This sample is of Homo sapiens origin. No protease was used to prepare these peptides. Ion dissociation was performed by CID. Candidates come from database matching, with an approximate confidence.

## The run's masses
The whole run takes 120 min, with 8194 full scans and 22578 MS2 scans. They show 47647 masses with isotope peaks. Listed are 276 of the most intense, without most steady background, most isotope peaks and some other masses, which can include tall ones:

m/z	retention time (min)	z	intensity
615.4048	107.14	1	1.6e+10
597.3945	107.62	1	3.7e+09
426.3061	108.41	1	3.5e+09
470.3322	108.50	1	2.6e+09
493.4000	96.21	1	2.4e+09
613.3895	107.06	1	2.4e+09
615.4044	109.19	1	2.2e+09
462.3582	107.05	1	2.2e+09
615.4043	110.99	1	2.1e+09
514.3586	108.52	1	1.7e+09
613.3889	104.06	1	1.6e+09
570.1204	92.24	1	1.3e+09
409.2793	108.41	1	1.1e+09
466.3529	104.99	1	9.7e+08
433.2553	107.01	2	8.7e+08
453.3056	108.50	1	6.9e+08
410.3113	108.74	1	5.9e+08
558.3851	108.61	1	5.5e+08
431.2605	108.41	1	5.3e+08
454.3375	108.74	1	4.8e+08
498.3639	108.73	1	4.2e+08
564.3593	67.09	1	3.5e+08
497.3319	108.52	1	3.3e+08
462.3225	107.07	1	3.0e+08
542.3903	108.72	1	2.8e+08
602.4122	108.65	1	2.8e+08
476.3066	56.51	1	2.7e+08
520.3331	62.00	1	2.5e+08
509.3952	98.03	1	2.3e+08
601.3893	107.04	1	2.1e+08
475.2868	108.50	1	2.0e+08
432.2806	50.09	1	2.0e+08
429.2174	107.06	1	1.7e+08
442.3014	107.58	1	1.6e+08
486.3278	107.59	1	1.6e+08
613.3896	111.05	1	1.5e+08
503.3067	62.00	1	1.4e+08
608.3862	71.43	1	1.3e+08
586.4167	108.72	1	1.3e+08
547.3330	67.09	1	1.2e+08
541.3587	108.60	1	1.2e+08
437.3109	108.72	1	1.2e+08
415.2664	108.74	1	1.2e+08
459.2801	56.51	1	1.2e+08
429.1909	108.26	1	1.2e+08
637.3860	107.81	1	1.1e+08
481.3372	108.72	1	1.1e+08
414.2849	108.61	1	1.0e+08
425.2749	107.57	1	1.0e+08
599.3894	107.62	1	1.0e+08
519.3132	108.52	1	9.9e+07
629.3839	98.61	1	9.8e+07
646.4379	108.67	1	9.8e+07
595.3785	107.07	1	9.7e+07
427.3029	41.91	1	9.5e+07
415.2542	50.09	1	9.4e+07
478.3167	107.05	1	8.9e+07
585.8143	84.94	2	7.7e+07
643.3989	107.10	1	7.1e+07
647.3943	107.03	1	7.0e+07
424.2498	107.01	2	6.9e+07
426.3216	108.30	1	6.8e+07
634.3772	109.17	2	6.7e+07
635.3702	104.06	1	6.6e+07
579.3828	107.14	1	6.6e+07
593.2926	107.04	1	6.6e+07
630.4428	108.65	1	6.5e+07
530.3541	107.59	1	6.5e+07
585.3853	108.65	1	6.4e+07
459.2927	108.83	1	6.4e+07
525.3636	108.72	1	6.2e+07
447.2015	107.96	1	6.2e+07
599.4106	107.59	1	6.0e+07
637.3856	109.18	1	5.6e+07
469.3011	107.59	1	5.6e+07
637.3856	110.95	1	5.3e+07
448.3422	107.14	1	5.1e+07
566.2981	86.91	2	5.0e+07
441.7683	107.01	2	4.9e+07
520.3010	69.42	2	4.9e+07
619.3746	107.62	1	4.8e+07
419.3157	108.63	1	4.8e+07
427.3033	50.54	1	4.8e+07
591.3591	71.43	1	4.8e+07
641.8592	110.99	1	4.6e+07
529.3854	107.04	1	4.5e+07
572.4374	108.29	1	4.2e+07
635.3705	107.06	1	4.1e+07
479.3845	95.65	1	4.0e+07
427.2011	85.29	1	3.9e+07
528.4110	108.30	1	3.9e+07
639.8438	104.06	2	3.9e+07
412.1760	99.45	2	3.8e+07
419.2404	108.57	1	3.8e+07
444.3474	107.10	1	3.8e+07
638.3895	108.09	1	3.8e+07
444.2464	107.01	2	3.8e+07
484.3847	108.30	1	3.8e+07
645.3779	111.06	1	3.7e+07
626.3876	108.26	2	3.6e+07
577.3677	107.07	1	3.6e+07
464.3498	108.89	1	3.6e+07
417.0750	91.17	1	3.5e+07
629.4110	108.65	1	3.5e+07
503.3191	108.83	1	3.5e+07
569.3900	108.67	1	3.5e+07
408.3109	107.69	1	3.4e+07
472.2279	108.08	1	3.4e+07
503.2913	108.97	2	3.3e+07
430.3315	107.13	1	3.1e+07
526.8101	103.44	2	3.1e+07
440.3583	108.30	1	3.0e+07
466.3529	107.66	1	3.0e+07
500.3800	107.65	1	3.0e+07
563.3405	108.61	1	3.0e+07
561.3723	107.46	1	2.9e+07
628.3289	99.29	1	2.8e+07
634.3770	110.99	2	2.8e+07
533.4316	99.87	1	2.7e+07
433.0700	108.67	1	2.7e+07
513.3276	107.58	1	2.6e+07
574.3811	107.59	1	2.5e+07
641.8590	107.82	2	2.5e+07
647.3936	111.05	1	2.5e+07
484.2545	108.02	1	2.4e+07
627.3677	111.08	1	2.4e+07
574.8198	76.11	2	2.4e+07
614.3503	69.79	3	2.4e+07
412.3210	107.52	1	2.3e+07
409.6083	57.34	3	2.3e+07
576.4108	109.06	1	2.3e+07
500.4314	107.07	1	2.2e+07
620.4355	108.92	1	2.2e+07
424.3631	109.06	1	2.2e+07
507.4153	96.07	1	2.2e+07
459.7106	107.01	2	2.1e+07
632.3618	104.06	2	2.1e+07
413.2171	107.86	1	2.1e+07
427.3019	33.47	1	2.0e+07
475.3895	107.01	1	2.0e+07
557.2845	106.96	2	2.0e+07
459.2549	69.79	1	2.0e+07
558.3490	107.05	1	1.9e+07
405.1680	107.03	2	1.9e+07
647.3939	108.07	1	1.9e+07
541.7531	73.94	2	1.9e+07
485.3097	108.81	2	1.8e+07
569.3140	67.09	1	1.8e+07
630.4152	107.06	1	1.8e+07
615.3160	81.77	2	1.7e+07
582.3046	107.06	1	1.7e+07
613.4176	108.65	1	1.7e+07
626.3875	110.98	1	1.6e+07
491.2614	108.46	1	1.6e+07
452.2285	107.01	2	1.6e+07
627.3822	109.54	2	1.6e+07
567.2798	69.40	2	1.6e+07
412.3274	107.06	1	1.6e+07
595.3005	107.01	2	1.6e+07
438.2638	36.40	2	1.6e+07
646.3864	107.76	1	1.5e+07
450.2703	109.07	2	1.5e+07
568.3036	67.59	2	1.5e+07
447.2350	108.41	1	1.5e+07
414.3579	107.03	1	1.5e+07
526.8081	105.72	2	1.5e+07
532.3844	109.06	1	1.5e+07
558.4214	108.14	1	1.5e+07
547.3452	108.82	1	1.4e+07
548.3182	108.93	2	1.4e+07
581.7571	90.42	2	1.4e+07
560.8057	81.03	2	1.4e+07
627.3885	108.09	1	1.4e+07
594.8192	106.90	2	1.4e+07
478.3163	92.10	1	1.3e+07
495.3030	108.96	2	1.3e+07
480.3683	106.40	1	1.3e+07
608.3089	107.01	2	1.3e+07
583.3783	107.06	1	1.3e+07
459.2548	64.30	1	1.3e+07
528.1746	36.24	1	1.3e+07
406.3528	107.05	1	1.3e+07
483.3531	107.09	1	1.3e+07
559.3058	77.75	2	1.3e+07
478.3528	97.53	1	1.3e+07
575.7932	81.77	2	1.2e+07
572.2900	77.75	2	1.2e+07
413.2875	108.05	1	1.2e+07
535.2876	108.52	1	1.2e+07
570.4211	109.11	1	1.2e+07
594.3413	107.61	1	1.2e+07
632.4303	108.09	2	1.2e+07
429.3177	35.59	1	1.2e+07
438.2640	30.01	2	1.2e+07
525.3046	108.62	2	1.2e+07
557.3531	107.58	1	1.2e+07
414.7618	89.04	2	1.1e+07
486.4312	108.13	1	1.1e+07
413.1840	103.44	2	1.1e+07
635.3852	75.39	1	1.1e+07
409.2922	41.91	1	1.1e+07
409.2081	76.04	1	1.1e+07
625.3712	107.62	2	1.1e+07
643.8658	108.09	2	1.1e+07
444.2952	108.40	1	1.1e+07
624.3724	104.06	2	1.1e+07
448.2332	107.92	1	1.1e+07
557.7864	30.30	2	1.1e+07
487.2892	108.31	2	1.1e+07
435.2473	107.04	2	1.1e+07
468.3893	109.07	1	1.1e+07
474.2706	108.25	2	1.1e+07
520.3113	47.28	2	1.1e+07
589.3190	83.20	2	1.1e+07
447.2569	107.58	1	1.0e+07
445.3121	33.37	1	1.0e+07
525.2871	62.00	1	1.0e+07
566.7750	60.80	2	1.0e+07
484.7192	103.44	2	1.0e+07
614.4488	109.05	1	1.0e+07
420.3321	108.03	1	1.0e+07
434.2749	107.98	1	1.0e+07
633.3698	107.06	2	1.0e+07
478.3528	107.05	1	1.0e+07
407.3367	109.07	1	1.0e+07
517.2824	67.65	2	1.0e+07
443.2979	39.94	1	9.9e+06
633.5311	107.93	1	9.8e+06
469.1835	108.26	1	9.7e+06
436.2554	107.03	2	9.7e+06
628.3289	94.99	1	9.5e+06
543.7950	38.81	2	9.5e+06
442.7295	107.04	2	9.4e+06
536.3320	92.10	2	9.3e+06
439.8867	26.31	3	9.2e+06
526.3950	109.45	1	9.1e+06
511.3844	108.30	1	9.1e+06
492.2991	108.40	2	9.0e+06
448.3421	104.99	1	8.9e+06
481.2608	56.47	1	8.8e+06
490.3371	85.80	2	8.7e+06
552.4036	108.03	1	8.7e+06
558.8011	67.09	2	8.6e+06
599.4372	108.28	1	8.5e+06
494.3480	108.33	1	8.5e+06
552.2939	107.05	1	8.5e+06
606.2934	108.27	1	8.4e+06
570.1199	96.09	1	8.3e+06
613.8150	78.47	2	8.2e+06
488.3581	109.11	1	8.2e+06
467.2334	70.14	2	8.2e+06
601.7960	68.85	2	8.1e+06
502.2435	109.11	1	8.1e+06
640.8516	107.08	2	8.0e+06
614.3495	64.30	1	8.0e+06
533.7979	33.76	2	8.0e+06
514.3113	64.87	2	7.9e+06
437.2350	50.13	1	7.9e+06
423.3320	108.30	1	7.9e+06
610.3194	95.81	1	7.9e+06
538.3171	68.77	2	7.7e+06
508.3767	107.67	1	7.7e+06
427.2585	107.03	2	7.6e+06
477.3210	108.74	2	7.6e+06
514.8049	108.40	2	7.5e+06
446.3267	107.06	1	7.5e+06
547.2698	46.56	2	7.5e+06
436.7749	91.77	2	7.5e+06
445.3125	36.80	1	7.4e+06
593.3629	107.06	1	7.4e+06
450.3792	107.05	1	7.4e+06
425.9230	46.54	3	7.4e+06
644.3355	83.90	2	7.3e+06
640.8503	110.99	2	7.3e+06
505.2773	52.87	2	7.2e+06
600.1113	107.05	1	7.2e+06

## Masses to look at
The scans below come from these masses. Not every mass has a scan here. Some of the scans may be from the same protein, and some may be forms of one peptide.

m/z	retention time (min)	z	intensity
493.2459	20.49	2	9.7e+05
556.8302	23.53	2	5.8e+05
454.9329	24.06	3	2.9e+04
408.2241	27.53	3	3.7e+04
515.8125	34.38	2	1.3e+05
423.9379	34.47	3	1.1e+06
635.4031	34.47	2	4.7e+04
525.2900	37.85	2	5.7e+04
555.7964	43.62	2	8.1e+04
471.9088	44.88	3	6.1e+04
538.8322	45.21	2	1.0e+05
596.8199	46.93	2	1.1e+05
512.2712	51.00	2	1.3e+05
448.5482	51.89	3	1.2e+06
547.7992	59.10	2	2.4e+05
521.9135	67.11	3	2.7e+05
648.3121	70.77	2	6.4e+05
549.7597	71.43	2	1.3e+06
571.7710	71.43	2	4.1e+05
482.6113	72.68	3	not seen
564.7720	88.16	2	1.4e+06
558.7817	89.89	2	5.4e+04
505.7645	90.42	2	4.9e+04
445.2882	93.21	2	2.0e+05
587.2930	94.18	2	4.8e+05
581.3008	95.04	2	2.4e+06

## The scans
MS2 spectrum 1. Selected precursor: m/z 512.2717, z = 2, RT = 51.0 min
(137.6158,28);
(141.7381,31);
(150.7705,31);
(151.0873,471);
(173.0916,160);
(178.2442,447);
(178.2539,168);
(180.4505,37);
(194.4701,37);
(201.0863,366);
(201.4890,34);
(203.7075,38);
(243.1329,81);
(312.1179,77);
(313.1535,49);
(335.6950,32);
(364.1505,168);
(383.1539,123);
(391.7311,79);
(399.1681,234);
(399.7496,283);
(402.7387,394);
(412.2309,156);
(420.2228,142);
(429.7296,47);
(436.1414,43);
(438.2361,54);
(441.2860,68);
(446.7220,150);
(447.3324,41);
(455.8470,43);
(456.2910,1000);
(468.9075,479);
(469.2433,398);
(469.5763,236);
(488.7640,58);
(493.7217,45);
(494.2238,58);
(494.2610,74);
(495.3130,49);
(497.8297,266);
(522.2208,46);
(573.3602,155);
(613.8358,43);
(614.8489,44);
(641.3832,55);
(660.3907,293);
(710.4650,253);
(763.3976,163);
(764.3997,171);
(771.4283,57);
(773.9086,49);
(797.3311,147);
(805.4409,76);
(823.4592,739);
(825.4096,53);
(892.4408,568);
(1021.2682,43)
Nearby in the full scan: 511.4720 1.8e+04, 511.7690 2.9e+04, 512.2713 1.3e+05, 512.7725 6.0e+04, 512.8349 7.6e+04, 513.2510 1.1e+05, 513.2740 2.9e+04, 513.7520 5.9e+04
Fragment annotation:
- 173.0916: a2
- 201.0863: b2
- 243.1329: y2-H2O
- 364.1505: b3
- 412.2309: y7^2+
- 446.7220: b8^2+
- 494.2238: a5
- 522.2208: b5
- 573.3602: y5
- 660.3907: y6
- 763.3976: b7
- 805.4409: y7-H2O
- 823.4592: y7
- 892.4408: b8
Sequences that fit:
  AEYSAKIEL (prob. 0.99)
Source protein: BTB/POZ domain-containing protein 3 (BTBD3, Q9Y2F9)

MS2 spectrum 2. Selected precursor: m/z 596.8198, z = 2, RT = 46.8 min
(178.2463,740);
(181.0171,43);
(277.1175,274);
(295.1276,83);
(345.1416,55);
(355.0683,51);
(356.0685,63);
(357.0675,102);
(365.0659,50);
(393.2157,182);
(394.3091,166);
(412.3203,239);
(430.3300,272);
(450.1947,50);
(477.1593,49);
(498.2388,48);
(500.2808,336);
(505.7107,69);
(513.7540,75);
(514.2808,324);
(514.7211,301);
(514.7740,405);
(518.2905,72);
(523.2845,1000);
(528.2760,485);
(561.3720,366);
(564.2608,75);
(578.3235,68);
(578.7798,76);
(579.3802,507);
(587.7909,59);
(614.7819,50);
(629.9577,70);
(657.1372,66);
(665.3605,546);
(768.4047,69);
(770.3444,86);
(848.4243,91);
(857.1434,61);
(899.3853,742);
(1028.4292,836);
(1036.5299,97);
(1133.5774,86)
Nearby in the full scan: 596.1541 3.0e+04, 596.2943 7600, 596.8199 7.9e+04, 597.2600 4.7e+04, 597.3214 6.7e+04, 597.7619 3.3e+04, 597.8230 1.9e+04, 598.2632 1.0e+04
Fragment annotation:
- 277.1175: y2-H2O
- 295.1276: y2
- 393.2157: b6^2+
- 500.2808: a4
- 514.2808: b8^2+
- 528.2760: b4
- 665.3605: y5
- 768.4047: b6-NH3
- 1036.5299: y8
Sequences that fit:
  RELETRLEF (prob. 0.99)
Source protein: Unconventional myosin-XVIIIa (MYO18A, Q92614)

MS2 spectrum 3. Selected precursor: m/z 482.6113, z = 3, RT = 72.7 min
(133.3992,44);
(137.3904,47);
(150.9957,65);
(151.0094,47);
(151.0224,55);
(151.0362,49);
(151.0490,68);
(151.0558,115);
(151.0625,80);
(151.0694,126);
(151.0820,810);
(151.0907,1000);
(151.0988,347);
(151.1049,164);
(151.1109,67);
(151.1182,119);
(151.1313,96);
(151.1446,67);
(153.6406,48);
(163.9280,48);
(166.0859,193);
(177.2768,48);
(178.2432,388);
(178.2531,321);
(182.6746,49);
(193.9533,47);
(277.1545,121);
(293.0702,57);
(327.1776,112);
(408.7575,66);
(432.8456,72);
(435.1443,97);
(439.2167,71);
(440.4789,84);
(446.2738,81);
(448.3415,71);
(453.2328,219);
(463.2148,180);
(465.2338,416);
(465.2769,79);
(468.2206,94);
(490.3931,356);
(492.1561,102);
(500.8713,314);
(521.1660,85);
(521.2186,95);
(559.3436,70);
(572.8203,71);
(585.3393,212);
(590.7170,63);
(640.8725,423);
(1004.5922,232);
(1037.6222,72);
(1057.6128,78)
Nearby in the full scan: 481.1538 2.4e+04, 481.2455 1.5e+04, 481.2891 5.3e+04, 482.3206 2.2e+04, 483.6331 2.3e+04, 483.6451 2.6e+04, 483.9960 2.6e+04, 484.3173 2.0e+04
Fragment annotation:
- 166.0859: y1
- 277.1545: b2
- 559.3436: b9^2+
- 585.3393: y9^2+
- 640.8725: b10^2+
- 1004.5922: b8
Sequences that fit:
  IYFKKPLNIYF (prob. 0.90)
Source protein: V-type proton ATPase 116 kDa subunit a 1 (ATP6V0A1, Q93050)

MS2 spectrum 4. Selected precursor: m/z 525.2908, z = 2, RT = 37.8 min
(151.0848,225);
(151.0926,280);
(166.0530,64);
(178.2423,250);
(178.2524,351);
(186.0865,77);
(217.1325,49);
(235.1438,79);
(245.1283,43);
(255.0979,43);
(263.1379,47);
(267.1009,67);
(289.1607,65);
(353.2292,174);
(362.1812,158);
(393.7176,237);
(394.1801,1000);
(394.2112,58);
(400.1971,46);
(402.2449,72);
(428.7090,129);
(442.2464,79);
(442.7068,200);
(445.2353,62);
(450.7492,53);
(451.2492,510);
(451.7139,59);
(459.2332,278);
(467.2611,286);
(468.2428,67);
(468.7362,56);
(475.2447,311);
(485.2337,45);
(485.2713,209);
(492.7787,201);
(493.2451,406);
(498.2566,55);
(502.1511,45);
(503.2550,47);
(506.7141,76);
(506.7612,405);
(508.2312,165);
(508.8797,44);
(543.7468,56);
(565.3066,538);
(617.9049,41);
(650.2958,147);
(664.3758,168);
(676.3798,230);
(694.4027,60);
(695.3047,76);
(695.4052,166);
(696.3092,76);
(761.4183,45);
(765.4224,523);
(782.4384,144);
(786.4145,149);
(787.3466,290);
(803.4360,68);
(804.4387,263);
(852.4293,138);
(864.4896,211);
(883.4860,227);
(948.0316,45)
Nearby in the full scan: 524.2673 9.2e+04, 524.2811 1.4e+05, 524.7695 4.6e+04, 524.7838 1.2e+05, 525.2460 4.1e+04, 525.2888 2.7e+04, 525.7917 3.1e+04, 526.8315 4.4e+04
Fragment annotation:
- 186.0865: b2
- 289.1607: y2
- 402.2449: y3
- 467.2611: b5-H2O
- 468.2428: b5-NH3
- 485.2713: b5
- 565.3066: y4
- 664.3758: y5
- 761.4183: b7
- 765.4224: y6
- 864.4896: y7
Sequences that fit:
  GQVTVYINR (prob. 0.99)
Source protein: Integrin alpha-9 (ITGA9, Q13797)

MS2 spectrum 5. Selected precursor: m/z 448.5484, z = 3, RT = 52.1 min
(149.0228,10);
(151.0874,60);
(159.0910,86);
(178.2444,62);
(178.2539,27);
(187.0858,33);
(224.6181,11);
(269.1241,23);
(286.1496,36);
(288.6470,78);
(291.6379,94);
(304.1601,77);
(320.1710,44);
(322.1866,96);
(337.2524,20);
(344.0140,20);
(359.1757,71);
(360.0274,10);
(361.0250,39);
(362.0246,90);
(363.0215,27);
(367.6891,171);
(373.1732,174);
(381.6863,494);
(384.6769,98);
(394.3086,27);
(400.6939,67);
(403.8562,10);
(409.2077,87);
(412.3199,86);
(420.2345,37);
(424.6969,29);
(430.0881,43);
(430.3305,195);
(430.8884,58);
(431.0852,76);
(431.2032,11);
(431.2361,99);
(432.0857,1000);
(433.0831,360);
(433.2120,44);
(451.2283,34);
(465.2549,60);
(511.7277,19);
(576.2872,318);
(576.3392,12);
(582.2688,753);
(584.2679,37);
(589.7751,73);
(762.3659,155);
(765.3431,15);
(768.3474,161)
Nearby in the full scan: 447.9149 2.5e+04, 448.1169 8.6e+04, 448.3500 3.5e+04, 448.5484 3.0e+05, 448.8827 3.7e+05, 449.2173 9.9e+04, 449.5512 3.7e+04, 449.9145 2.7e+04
Fragment annotation:
- 159.0910: W immonium
- 224.6181: b3^2+
- 286.1496: int. ER
- 288.6470: b4^2+
- 291.6379: y4^2+
- 320.1710: b2
- 322.1866: y2
- 373.1732: b5-NH3^2+
- 381.6863: b5^2+
- 384.6769: y5^2+
- 420.2345: a3
- 431.2032: b3-NH3
- 451.2283: y3
- 511.7277: b7^2+
- 576.2872: b4
- 582.2688: y4
- 589.7751: b8^2+
- 762.3659: b5
- 768.3474: y5
Sequences that fit:
  RYQQWMERF (prob. 0.99)
Source protein: Zinc phosphodiesterase ELAC protein 2 (ELAC2, Q9BQ52)

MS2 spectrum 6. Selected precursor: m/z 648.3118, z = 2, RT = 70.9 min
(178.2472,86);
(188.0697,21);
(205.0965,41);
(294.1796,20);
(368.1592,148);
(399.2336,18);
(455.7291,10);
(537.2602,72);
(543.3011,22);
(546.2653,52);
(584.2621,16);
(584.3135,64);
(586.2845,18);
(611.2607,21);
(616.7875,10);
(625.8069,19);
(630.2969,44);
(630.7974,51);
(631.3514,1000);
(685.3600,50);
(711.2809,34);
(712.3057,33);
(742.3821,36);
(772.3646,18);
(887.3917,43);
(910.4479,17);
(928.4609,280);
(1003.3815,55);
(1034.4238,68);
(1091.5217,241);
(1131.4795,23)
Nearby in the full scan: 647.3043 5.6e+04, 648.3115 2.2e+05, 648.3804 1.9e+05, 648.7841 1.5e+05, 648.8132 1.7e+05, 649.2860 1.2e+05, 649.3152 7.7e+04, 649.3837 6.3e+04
Fragment annotation:
- 205.0965: y1
- 368.1592: y2
- 399.2336: b3
- 455.7291: b8-H2O^2+
- 537.2602: b9-H2O^2+
- 546.2653: b9^2+
- 584.3135: b5
- 611.2607: y4
- 685.3600: b6
- 712.3057: y5
- 742.3821: b7
- 910.4479: b8-H2O
- 928.4609: b8
- 1091.5217: b9
Sequences that fit:
  RELGQTGWYW (prob. 0.99)
Source protein: Suppressor of cytokine signaling 2 (SOCS2, O14508)
Looks chimeric with: VYM[Oxidation]DWYEKF (2+), giving y2 294.1796, y4 586.2845, b5 711.2809, y5 772.3646, y6 887.3917, b7 1003.3815, y7 1034.4238, b8 1131.4795

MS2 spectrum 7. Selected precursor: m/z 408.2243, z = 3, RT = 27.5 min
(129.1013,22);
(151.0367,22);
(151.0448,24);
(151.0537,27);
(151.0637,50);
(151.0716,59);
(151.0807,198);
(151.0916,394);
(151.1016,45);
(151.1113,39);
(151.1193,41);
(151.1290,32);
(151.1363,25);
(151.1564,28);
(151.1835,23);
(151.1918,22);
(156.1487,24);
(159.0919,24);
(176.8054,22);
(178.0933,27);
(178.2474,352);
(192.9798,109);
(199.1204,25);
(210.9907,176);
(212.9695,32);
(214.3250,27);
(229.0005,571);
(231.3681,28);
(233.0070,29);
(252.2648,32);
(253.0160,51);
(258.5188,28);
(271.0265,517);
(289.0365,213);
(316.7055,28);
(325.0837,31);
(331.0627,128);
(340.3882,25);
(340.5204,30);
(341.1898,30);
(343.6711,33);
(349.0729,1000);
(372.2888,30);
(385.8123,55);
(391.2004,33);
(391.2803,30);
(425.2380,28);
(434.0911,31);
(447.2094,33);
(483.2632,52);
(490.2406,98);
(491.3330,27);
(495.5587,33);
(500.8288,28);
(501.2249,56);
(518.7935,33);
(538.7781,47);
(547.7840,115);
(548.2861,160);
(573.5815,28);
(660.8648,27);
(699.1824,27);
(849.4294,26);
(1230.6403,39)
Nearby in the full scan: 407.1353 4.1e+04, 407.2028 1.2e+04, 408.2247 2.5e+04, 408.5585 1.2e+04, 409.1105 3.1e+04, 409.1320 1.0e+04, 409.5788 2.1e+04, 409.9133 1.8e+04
Fragment annotation:
- 159.0919: W immonium
- 391.2004: y5^2+
- 425.2380: b4-NH3
- 483.2632: y7^2+
- 490.2406: y3
- 538.7781: y8-H2O^2+
- 547.7840: y8^2+
Sequences that fit:
  KEAIYKERW (prob. 0.90)
Source protein: ATP-dependent DNA/RNA helicase DHX36 (DHX36, Q9H2U1)

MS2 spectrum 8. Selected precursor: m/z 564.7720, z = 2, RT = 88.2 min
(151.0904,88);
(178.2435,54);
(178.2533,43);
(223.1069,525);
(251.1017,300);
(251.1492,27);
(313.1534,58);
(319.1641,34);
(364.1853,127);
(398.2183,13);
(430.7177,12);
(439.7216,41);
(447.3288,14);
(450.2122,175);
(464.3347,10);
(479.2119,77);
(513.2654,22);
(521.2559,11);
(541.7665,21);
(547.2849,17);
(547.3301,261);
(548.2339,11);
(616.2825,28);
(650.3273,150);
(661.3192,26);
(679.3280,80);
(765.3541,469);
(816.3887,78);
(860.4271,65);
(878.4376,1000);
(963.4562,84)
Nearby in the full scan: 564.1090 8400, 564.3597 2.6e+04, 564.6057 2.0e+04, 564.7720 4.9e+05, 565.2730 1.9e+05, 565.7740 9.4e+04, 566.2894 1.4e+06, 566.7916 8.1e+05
Fragment annotation:
- 223.1069: a2
- 251.1017: b2
- 251.1492: int. IH
- 313.1534: y2
- 364.1853: b3
- 398.2183: int. IHF
- 430.7177: y7-H2O^2+
- 439.7216: y7^2+
- 450.2122: y3
- 479.2119: b4
- 521.2559: y8^2+
- 548.2339: b5-H2O
- 650.3273: y5
- 661.3192: b6-H2O
- 679.3280: b6
- 765.3541: y6
- 816.3887: b7
- 860.4271: y7-H2O
- 878.4376: y7
- 963.4562: b8
Sequences that fit:
  SYLDSIHFF (prob. 0.99)
Source protein: CREB-binding protein (CREBBP, Q92793)

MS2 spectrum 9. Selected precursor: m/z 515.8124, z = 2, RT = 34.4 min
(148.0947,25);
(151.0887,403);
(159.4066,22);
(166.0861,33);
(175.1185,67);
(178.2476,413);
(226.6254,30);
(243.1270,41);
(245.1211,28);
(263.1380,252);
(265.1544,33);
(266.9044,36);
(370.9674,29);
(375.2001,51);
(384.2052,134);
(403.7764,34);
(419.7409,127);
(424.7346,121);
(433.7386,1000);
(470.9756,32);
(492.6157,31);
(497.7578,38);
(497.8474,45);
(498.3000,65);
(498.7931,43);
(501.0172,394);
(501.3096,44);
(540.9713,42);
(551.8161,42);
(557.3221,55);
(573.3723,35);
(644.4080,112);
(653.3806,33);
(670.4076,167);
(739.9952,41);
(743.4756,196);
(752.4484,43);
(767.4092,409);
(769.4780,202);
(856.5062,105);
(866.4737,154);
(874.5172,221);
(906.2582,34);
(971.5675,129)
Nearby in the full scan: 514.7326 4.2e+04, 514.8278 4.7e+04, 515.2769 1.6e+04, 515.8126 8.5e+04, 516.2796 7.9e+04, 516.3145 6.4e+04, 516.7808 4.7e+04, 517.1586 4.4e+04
Fragment annotation:
- 175.1185: y1
- 245.1211: y2-NH3
- 557.3221: b5
- 573.3723: y5
- 644.4080: y6
- 653.3806: b6-NH3
- 670.4076: b6
- 743.4756: y7
- 752.4484: b7-NH3
- 769.4780: b7
- 856.5062: b8
- 874.5172: y8
Sequences that fit:
  RMVAVLVSR (prob. 0.99)
Source protein: Protein YIPF3 (YIPF3, Q9GZM5)

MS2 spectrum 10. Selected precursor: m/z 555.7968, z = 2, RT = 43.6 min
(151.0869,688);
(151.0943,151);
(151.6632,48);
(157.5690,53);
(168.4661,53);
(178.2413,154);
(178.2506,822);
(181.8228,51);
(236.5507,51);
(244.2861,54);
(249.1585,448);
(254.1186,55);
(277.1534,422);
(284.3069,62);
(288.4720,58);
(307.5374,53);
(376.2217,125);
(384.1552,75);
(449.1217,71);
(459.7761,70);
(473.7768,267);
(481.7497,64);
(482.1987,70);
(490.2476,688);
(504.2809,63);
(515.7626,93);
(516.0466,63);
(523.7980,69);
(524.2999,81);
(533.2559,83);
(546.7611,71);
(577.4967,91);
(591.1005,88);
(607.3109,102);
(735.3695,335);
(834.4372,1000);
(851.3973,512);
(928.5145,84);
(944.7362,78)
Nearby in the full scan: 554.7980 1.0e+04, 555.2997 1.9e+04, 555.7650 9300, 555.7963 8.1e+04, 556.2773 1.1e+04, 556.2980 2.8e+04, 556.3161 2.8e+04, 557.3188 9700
Fragment annotation:
- 249.1585: a2
- 277.1534: b2
- 376.2217: b3
- 490.2476: b8^2+
- 504.2809: b4
- 523.7980: parent-CH4SO^2+
- 524.2999: parent-CH4SO^2+ M+1
- 607.3109: y5
- 735.3695: y6
- 834.4372: y7
Sequences that fit:
  LYVQM[Oxidation]AKEL (prob. 0.80)
  IYVQEM[Oxidation]AKL (prob. 0.05)
The evidence is split between these peptides.

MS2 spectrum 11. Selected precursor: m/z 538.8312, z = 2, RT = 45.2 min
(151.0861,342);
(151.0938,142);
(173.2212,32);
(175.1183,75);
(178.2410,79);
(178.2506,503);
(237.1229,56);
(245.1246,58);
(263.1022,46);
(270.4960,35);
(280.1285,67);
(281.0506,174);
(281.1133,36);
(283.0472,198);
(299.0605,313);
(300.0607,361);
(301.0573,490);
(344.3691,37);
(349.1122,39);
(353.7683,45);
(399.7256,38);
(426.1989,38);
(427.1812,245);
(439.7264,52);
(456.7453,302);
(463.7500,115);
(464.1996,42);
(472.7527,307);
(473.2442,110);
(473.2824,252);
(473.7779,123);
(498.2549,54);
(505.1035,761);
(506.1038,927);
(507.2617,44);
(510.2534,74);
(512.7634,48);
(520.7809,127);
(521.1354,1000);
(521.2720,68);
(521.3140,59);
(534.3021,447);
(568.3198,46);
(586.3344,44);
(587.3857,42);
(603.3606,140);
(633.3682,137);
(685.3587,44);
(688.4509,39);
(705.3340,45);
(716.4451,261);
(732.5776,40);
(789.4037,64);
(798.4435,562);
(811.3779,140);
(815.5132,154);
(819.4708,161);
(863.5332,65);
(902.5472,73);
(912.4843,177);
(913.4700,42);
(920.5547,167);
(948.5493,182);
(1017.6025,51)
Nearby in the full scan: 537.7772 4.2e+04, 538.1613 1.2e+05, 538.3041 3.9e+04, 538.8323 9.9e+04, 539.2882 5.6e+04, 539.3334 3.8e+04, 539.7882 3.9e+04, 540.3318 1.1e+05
Fragment annotation:
- 175.1183: y1
- 245.1246: y2-NH3
- 586.3344: b5-NH3
- 587.3857: y5
- 603.3606: b5
- 688.4509: a6
- 716.4451: b6
- 815.5132: b7
- 863.5332: y7
- 902.5472: b8
- 920.5547: y8
Sequences that fit:
  RGYLIIVSR (prob. 0.90)
Source protein: Vacuolar protein sorting-associated protein 11 homolog (VPS11, Q9H270)

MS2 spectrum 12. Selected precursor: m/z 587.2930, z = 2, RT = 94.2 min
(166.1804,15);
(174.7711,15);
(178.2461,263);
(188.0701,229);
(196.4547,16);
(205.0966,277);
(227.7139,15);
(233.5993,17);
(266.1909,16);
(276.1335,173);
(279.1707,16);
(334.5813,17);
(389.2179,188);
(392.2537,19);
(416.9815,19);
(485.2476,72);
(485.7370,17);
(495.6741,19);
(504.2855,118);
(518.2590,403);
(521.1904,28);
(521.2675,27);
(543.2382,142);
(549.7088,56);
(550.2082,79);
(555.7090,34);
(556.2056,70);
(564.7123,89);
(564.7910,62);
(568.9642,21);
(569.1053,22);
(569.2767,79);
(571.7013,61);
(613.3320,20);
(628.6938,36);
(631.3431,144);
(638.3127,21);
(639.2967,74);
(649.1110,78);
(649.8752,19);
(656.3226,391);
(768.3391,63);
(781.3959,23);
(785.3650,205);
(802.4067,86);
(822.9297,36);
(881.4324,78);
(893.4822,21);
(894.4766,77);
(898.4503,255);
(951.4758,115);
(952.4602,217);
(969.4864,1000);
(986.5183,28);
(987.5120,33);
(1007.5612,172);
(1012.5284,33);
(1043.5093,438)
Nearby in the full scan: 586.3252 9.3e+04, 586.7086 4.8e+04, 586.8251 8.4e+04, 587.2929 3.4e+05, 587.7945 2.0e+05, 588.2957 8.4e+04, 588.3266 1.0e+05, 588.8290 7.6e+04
Fragment annotation:
- 205.0966: y1
- 276.1335: y2
- 389.2179: y3
- 518.2590: y4
- 543.2382: b5
- 613.3320: y5-H2O
- 631.3431: y5
- 638.3127: b6-H2O
- 639.2967: b6-NH3
- 656.3226: b6
- 768.3391: b7-NH3
- 785.3650: b7
- 802.4067: y7
- 898.4503: b8
- 951.4758: b9-H2O
- 952.4602: b9-NH3
- 969.4864: b9
Sequences that fit:
  EEIGNLELAW (prob. 0.99)
Source protein: Nuclear autoantigenic sperm protein (NASP, P49321)

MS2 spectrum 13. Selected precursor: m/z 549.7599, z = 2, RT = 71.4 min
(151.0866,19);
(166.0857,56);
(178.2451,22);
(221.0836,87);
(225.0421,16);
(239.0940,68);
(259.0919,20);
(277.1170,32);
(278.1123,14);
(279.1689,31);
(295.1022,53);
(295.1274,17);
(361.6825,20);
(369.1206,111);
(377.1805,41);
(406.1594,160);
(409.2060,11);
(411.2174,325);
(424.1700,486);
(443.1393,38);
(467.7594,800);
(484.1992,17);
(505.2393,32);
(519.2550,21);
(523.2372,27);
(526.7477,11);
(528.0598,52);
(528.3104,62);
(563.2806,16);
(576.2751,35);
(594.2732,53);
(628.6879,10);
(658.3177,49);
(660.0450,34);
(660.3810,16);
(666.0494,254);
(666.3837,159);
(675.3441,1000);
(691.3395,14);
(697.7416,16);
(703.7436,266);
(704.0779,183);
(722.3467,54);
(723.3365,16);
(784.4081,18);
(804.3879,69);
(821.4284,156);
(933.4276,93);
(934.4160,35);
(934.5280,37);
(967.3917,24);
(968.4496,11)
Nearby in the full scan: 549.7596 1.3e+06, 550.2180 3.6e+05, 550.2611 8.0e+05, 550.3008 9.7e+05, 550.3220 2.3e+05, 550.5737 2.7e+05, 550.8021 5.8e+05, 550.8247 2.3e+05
Fragment annotation:
- 166.0857: y1
- 259.0919: int. EE
- 277.1170: y2-H2O
- 278.1123: b2
- 295.1274: y2
- 377.1805: b3
- 406.1594: y3-H2O
- 424.1700: y3
- 505.2393: b4
- 523.2372: y4
- 576.2751: b5
- 594.2732: y5
- 658.3177: b6-NH3
- 675.3441: b6
- 804.3879: b7
- 933.4276: b8
Sequences that fit:
  NYVQAVEEF (prob. 0.99)
Source protein: Nuclear autoantigenic sperm protein (NASP, P49321)

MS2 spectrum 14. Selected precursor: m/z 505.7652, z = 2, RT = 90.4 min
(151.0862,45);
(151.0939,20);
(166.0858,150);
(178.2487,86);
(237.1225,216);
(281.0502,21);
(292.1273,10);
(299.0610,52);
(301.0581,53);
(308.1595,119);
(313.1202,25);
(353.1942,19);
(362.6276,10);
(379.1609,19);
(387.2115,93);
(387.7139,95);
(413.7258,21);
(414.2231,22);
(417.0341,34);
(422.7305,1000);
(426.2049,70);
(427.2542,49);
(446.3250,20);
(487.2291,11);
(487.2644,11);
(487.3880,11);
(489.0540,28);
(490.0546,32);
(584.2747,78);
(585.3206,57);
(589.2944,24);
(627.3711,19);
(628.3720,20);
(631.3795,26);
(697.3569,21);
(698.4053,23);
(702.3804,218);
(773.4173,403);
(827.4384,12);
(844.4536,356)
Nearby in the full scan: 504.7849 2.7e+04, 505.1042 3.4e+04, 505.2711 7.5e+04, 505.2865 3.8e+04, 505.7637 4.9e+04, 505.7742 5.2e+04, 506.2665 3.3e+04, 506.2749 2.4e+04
Fragment annotation:
- 166.0858: y1
- 313.1202: y2
- 426.2049: y3
- 427.2542: b4
- 584.2747: y5
- 585.3206: b6
- 697.3569: y6
- 698.4053: b7
- 827.4384: b8-H2O
Sequences that fit:
  AEIISALM[Oxidation]F (prob. 0.90)
Source protein: Protein kinase C eta type (PRKCH, P24723)
Looks chimeric with: QYSPLLAAF (2+), giving y2 237.1225, b2 292.1273, y3 308.1595, b3 379.1609, b5 589.2944, y6 631.3795, b6 702.3804, b7 773.4173, b8 844.4536

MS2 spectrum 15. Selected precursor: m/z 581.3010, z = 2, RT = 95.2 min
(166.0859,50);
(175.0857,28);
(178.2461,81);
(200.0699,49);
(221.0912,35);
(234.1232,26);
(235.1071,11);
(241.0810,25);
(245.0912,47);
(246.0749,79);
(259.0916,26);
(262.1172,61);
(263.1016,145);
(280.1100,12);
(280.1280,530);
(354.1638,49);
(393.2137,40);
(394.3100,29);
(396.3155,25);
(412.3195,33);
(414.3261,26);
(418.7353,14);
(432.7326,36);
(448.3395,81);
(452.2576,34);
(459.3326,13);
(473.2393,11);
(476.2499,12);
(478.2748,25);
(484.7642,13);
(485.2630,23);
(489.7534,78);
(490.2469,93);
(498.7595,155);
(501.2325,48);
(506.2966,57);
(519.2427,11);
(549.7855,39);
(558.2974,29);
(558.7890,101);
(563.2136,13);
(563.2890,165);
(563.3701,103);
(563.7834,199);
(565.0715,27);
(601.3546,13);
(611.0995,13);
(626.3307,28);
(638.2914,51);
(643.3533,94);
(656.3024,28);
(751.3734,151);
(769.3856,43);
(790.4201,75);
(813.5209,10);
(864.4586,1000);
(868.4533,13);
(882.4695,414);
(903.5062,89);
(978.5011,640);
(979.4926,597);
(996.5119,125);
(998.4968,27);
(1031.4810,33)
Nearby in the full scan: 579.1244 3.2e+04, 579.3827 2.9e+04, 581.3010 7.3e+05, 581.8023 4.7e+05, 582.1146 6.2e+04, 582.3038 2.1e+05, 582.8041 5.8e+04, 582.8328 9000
Fragment annotation:
- 166.0859: y1
- 241.0810: b2-H2O
- 259.0916: b2
- 262.1172: y2-H2O
- 263.1016: y2-NH3
- 280.1280: y2
- 354.1638: b3-H2O
- 393.2137: y3
- 432.7326: b7-H2O^2+
- 452.2576: y7^2+
- 478.2748: int. HLLN
- 489.7534: b8-H2O^2+
- 490.2469: b8-NH3^2+
- 498.7595: b8^2+
- 501.2325: b4-H2O
- 506.2966: y4
- 519.2427: b4
- 626.3307: y5-NH3
- 638.2914: b5-H2O
- 643.3533: y5
- 656.3024: b5
- 751.3734: b6-H2O
- 769.3856: b6
- 790.4201: y6
- 864.4586: b7-H2O
- 882.4695: b7
- 903.5062: y7
- 978.5011: b8-H2O
- 979.4926: b8-NH3
- 996.5119: b8
Sequences that fit:
  EELFHLLNF (prob. 0.99)
Source protein: Chromodomain-helicase-DNA-binding protein 4 (CHD4, Q14839) (or a close relative)

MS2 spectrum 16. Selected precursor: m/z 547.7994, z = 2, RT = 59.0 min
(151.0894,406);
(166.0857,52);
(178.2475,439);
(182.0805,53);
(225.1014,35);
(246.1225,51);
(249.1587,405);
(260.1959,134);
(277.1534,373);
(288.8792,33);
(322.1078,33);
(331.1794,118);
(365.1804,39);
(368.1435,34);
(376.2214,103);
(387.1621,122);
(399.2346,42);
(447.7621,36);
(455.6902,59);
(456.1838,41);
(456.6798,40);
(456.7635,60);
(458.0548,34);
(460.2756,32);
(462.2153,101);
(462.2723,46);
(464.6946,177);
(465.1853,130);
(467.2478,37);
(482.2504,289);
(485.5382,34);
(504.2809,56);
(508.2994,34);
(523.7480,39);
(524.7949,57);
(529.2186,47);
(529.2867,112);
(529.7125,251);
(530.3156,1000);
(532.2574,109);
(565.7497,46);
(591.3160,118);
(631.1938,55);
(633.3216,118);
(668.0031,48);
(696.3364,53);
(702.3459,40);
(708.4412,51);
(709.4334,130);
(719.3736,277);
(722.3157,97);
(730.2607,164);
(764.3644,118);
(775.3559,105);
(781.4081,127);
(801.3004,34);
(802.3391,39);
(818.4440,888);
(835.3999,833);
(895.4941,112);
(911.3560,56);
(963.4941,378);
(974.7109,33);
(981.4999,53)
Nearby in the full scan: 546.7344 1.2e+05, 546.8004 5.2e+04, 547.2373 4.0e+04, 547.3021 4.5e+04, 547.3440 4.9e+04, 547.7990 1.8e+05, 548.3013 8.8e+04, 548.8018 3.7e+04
Fragment annotation:
- 249.1587: a2
- 260.1959: y2
- 277.1534: b2
- 331.1794: int. MAK
- 376.2214: b3
- 462.2723: y4
- 482.2504: b8^2+
- 504.2809: b4
- 591.3160: y5
- 633.3216: b5
- 702.3459: y6-NH3
- 719.3736: y6
- 764.3644: b6
- 818.4440: y7
- 835.3999: b7
- 963.4941: b8
- 981.4999: y8
Sequences that fit:
  IYVQEMAKL (prob. 0.98)
Source protein: Core histone macro-H2A.2 (MACROH2A2, Q9P0M6) (or a close relative)

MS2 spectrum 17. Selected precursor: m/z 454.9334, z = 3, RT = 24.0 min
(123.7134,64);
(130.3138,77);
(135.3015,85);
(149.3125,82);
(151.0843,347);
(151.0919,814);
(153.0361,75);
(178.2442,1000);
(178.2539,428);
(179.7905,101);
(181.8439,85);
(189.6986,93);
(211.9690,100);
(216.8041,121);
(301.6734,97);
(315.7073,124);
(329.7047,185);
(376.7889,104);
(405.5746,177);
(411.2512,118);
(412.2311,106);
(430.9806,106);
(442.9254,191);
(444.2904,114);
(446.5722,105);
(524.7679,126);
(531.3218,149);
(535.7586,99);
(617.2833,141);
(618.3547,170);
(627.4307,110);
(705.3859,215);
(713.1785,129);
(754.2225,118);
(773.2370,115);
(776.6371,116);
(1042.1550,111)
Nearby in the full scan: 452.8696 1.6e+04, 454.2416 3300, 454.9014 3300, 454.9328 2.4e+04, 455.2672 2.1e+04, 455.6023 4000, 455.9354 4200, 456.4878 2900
Fragment annotation:
- 329.7047: b5^2+
- 444.2904: y4
- 531.3218: y5
- 618.3547: y6
- 705.3859: y7
Sequences that fit:
  RYKPLSSSAVVR (prob. 0.90)
Source protein: Protein LRATD2 (LRATD2, Q96KN1)

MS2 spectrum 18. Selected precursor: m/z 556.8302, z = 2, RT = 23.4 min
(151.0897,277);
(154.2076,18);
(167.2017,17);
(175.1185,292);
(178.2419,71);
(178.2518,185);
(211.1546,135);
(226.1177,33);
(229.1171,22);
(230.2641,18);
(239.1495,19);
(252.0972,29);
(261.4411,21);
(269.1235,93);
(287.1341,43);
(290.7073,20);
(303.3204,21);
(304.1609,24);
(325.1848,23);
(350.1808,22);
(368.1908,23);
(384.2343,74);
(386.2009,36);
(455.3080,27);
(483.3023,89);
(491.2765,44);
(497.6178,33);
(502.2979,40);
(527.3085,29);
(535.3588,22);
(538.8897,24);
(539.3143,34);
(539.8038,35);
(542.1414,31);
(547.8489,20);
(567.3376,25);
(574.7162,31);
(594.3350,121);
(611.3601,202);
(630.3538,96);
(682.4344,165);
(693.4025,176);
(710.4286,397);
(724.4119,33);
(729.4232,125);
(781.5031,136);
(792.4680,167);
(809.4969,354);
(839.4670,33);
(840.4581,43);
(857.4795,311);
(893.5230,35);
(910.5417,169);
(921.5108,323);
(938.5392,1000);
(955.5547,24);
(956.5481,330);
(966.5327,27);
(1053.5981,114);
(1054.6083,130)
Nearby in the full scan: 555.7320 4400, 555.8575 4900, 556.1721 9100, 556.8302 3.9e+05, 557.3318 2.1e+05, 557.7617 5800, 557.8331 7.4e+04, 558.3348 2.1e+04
Fragment annotation:
- 175.1185: y1
- 229.1171: int. VE
- 239.1495: b2-NH3
- 287.1341: y2-NH3
- 304.1609: y2
- 384.2343: b3
- 386.2009: y3-NH3
- 455.3080: a4
- 483.3023: b4
- 502.2979: y4
- 594.3350: b5-NH3
- 611.3601: b5
- 630.3538: y5
- 682.4344: a6
- 693.4025: b6-NH3
- 710.4286: b6
- 729.4232: y6
- 781.5031: a7
- 792.4680: b7-NH3
- 809.4969: b7
- 839.4670: y7-H2O
- 840.4581: y7-NH3
- 857.4795: y7
- 910.5417: a8
- 921.5108: b8-NH3
- 938.5392: b8
- 956.5481: y8
Sequences that fit:
  RVQVQVVER (prob. 0.99)
Source protein: Flotillin-1 (FLOT1, O75955)

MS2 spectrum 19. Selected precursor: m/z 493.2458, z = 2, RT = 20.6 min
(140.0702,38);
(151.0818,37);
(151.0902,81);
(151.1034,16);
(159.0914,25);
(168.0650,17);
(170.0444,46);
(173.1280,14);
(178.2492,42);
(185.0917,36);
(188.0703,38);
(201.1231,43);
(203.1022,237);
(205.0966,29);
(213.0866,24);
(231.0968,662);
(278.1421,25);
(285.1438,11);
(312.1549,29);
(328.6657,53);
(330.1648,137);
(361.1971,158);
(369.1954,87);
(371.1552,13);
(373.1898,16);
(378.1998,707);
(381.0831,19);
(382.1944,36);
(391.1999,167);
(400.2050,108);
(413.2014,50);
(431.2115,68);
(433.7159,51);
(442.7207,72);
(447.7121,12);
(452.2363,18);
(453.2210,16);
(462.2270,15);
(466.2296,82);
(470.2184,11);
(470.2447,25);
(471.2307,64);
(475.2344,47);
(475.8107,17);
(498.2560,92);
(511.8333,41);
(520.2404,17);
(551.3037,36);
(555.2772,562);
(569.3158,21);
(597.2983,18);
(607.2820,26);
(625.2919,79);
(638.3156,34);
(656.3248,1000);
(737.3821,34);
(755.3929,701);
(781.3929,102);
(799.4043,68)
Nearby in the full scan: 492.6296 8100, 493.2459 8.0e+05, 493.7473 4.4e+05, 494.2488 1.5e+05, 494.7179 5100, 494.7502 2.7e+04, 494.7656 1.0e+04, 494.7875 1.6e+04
Fragment annotation:
- 159.0914: W immonium
- 173.1280: int. VT-CO
- 201.1231: int. VT
- 203.1022: a2
- 205.0966: y1
- 213.0866: b2-H2O
- 231.0968: b2
- 278.1421: y4^2+
- 312.1549: b3-H2O
- 328.6657: y5^2+
- 330.1648: b3
- 361.1971: y2
- 369.1954: y6-H2O^2+
- 378.1998: y6^2+
- 382.1944: b7-H2O^2+
- 391.1999: b7^2+
- 413.2014: b4-H2O
- 431.2115: b4
- 433.7159: y7-H2O^2+
- 442.7207: y7^2+
- 452.2363: int. TGHR
- 470.2184: b5-H2O
- 498.2560: y3
- 555.2772: y4
- 597.2983: a6
- 607.2820: b6-H2O
- 625.2919: b6
- 638.3156: y5-H2O
- 656.3248: y5
- 737.3821: y6-H2O
- 755.3929: y6
- 781.3929: b7
Sequences that fit:
  TEVTGHRW (prob. 0.99)
Source protein: Basigin (BSG, P35613)

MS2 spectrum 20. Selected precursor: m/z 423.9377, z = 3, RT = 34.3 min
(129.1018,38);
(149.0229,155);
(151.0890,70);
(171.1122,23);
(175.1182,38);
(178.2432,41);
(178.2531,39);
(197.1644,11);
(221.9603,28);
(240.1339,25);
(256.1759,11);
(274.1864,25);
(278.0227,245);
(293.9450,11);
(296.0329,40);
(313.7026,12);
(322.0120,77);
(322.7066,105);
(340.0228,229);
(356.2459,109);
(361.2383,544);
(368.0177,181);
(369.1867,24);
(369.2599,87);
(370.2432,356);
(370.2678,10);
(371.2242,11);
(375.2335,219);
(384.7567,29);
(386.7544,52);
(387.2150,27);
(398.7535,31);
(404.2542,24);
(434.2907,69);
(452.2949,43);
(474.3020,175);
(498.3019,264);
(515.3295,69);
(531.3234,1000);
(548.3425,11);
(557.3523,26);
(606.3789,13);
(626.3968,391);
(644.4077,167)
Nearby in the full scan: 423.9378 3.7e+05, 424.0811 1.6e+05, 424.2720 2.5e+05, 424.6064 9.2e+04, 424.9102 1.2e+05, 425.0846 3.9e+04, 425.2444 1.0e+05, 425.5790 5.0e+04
Fragment annotation:
- 171.1122: int. LG
- 175.1182: y1
- 256.1759: b2
- 274.1864: y2
- 313.7026: b5^2+
- 322.7066: y6^2+
- 361.2383: b6-H2O^2+
- 369.2599: b3
- 370.2432: b6^2+
- 375.2335: y3
- 386.7544: y7^2+
- 398.7535: b7^2+
- 474.3020: y4
- 498.3019: b4
- 531.3234: y5
- 548.3425: b10^2+
- 557.3523: y10^2+
- 626.3968: b5
- 644.4077: y6
Sequences that fit:
  RVLEKLGVTVR (prob. 0.99)
Source protein: Actin-related protein 2 (ACTR2, P61160)

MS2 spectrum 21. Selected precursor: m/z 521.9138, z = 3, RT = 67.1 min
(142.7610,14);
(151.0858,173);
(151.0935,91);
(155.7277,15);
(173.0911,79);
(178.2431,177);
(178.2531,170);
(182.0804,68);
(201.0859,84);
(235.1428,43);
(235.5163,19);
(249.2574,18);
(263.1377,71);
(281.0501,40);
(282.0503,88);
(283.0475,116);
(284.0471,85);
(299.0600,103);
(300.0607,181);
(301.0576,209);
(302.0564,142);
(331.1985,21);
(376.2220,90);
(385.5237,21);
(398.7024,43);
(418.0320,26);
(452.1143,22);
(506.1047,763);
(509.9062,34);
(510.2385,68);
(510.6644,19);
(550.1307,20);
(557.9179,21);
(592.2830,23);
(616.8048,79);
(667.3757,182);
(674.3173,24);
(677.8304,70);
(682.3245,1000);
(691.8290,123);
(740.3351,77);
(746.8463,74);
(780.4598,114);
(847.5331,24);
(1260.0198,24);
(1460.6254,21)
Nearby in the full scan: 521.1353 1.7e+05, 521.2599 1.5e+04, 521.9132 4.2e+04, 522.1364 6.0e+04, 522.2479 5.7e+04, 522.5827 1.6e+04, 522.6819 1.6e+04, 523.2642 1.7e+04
Fragment annotation:
- 173.0911: a2
- 182.0804: y1
- 201.0859: b2
- 616.8048: y9^2+
- 682.3245: y10^2+
- 691.8290: b11^2+
- 740.3351: y5
- 746.8463: y11^2+
Sequences that fit:
  AEMEHLLERSWY (prob. 0.90)
Source protein: E3 ubiquitin-protein ligase synoviolin (SYVN1, Q86TM6)

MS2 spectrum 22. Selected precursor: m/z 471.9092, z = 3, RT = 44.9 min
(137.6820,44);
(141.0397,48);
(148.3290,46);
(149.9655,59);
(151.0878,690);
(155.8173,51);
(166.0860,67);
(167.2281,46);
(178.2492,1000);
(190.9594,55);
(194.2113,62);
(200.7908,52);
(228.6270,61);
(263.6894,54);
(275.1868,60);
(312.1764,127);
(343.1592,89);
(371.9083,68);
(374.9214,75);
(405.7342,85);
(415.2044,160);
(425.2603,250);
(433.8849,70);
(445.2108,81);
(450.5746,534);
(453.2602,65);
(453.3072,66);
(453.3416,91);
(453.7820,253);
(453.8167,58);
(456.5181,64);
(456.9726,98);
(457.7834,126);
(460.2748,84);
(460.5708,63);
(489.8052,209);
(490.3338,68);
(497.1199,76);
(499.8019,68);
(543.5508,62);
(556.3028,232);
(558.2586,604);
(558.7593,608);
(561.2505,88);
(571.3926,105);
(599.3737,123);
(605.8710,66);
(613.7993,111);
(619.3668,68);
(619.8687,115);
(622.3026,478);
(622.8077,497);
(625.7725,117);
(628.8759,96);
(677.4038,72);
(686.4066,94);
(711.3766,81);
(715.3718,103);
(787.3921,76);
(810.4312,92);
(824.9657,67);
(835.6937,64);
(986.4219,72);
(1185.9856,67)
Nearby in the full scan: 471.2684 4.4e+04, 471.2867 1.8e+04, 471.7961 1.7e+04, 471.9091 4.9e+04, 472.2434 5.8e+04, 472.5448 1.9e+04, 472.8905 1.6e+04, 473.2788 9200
Fragment annotation:
- 312.1764: y2
- 415.2044: y9^3+
- 425.2603: y3
- 445.2108: y6^2+
- 450.5746: parent-CH4SO^3+
- 556.3028: y4
- 558.2586: y8^2+
- 558.7593: y8^2+ M+1
- 622.3026: y9^2+
- 622.8077: y9^2+ M+1
- 711.3766: b6
Sequences that fit:
  GIKPEWM[Oxidation]MIHR (prob. 0.98)
Source protein: Chromodomain-helicase-DNA-binding protein 4 (CHD4, Q14839) (or a close relative)

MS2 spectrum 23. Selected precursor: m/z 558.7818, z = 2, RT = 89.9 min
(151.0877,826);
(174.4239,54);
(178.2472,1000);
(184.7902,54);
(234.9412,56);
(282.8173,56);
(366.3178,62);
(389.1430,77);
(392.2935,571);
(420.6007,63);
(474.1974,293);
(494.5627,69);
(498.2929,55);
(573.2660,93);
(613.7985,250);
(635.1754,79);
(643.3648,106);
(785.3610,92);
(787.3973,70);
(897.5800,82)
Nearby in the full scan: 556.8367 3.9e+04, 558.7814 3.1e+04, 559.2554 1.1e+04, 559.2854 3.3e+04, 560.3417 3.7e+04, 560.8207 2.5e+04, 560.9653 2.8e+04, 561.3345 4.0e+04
Fragment annotation:
- 474.1974: y4
- 573.2660: y5
- 643.3648: b6
- 787.3973: y7
Sequences that fit:
  SELLTVPDGW (prob. 0.90)
Source protein: KRR1 small subunit processome component homolog (KRR1, Q13601)

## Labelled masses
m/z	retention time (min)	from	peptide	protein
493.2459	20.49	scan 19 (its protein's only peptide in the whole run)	TEVTGHRW	BSG (rests on one peptide)
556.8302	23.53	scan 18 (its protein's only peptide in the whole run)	RVQVQVVER	FLOT1 (rests on one peptide)
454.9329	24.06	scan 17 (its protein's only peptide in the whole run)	RYKPLSSSAVVR	LRATD2 (rests on one peptide)
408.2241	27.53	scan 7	KEAIYKERW	DHX36
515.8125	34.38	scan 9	RMVAVLVSR	YIPF3
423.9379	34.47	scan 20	RVLEKLGVTVR	ACTR2
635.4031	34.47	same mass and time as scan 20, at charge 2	RVLEKLGVTVR	ACTR2
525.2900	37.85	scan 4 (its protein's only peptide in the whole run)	GQVTVYINR	ITGA9 (rests on one peptide)
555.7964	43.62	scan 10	LYVQM[Oxidation]AKEL (uncertain)	-
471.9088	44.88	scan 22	GIKPEWM[Oxidation]MIHR	CHD4 (or a close relative)
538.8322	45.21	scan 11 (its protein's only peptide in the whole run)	RGYLIIVSR	VPS11 (rests on one peptide)
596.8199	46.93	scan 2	RELETRLEF	MYO18A
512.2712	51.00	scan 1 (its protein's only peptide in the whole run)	AEYSAKIEL	BTBD3 (rests on one peptide)
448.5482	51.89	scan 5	RYQQWMERF	ELAC2
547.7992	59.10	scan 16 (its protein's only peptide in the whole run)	IYVQEMAKL	MACROH2A2 (or a close relative) (rests on one peptide)
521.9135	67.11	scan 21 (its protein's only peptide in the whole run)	AEMEHLLERSWY	SYVN1 (rests on one peptide)
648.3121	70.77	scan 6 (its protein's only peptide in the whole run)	RELGQTGWYW	SOCS2 (rests on one peptide)
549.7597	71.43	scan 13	NYVQAVEEF	NASP
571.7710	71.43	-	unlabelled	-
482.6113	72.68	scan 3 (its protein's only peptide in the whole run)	IYFKKPLNIYF	ATP6V0A1 (rests on one peptide)
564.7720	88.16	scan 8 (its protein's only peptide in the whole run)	SYLDSIHFF	CREBBP (rests on one peptide)
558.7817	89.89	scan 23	SELLTVPDGW	KRR1
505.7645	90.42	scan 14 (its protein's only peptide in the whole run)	AEIISALM[Oxidation]F	PRKCH (rests on one peptide)
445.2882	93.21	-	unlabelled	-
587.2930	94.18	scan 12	EEIGNLELAW	NASP
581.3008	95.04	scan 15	EELFHLLNF	CHD4 (or a close relative)

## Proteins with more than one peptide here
- Scans 12 and 13: 2 peptides of Nuclear autoantigenic sperm protein (NASP, P49321). These scans cover residues 510-519 and 557-565 of its 788 residues.
- Scans 15 and 22: 2 peptides of Chromodomain-helicase-DNA-binding protein 4 (CHD4, Q14839). These scans cover residues 616-626 and 910-918 of its 1912 residues. Each could also come from a close relative.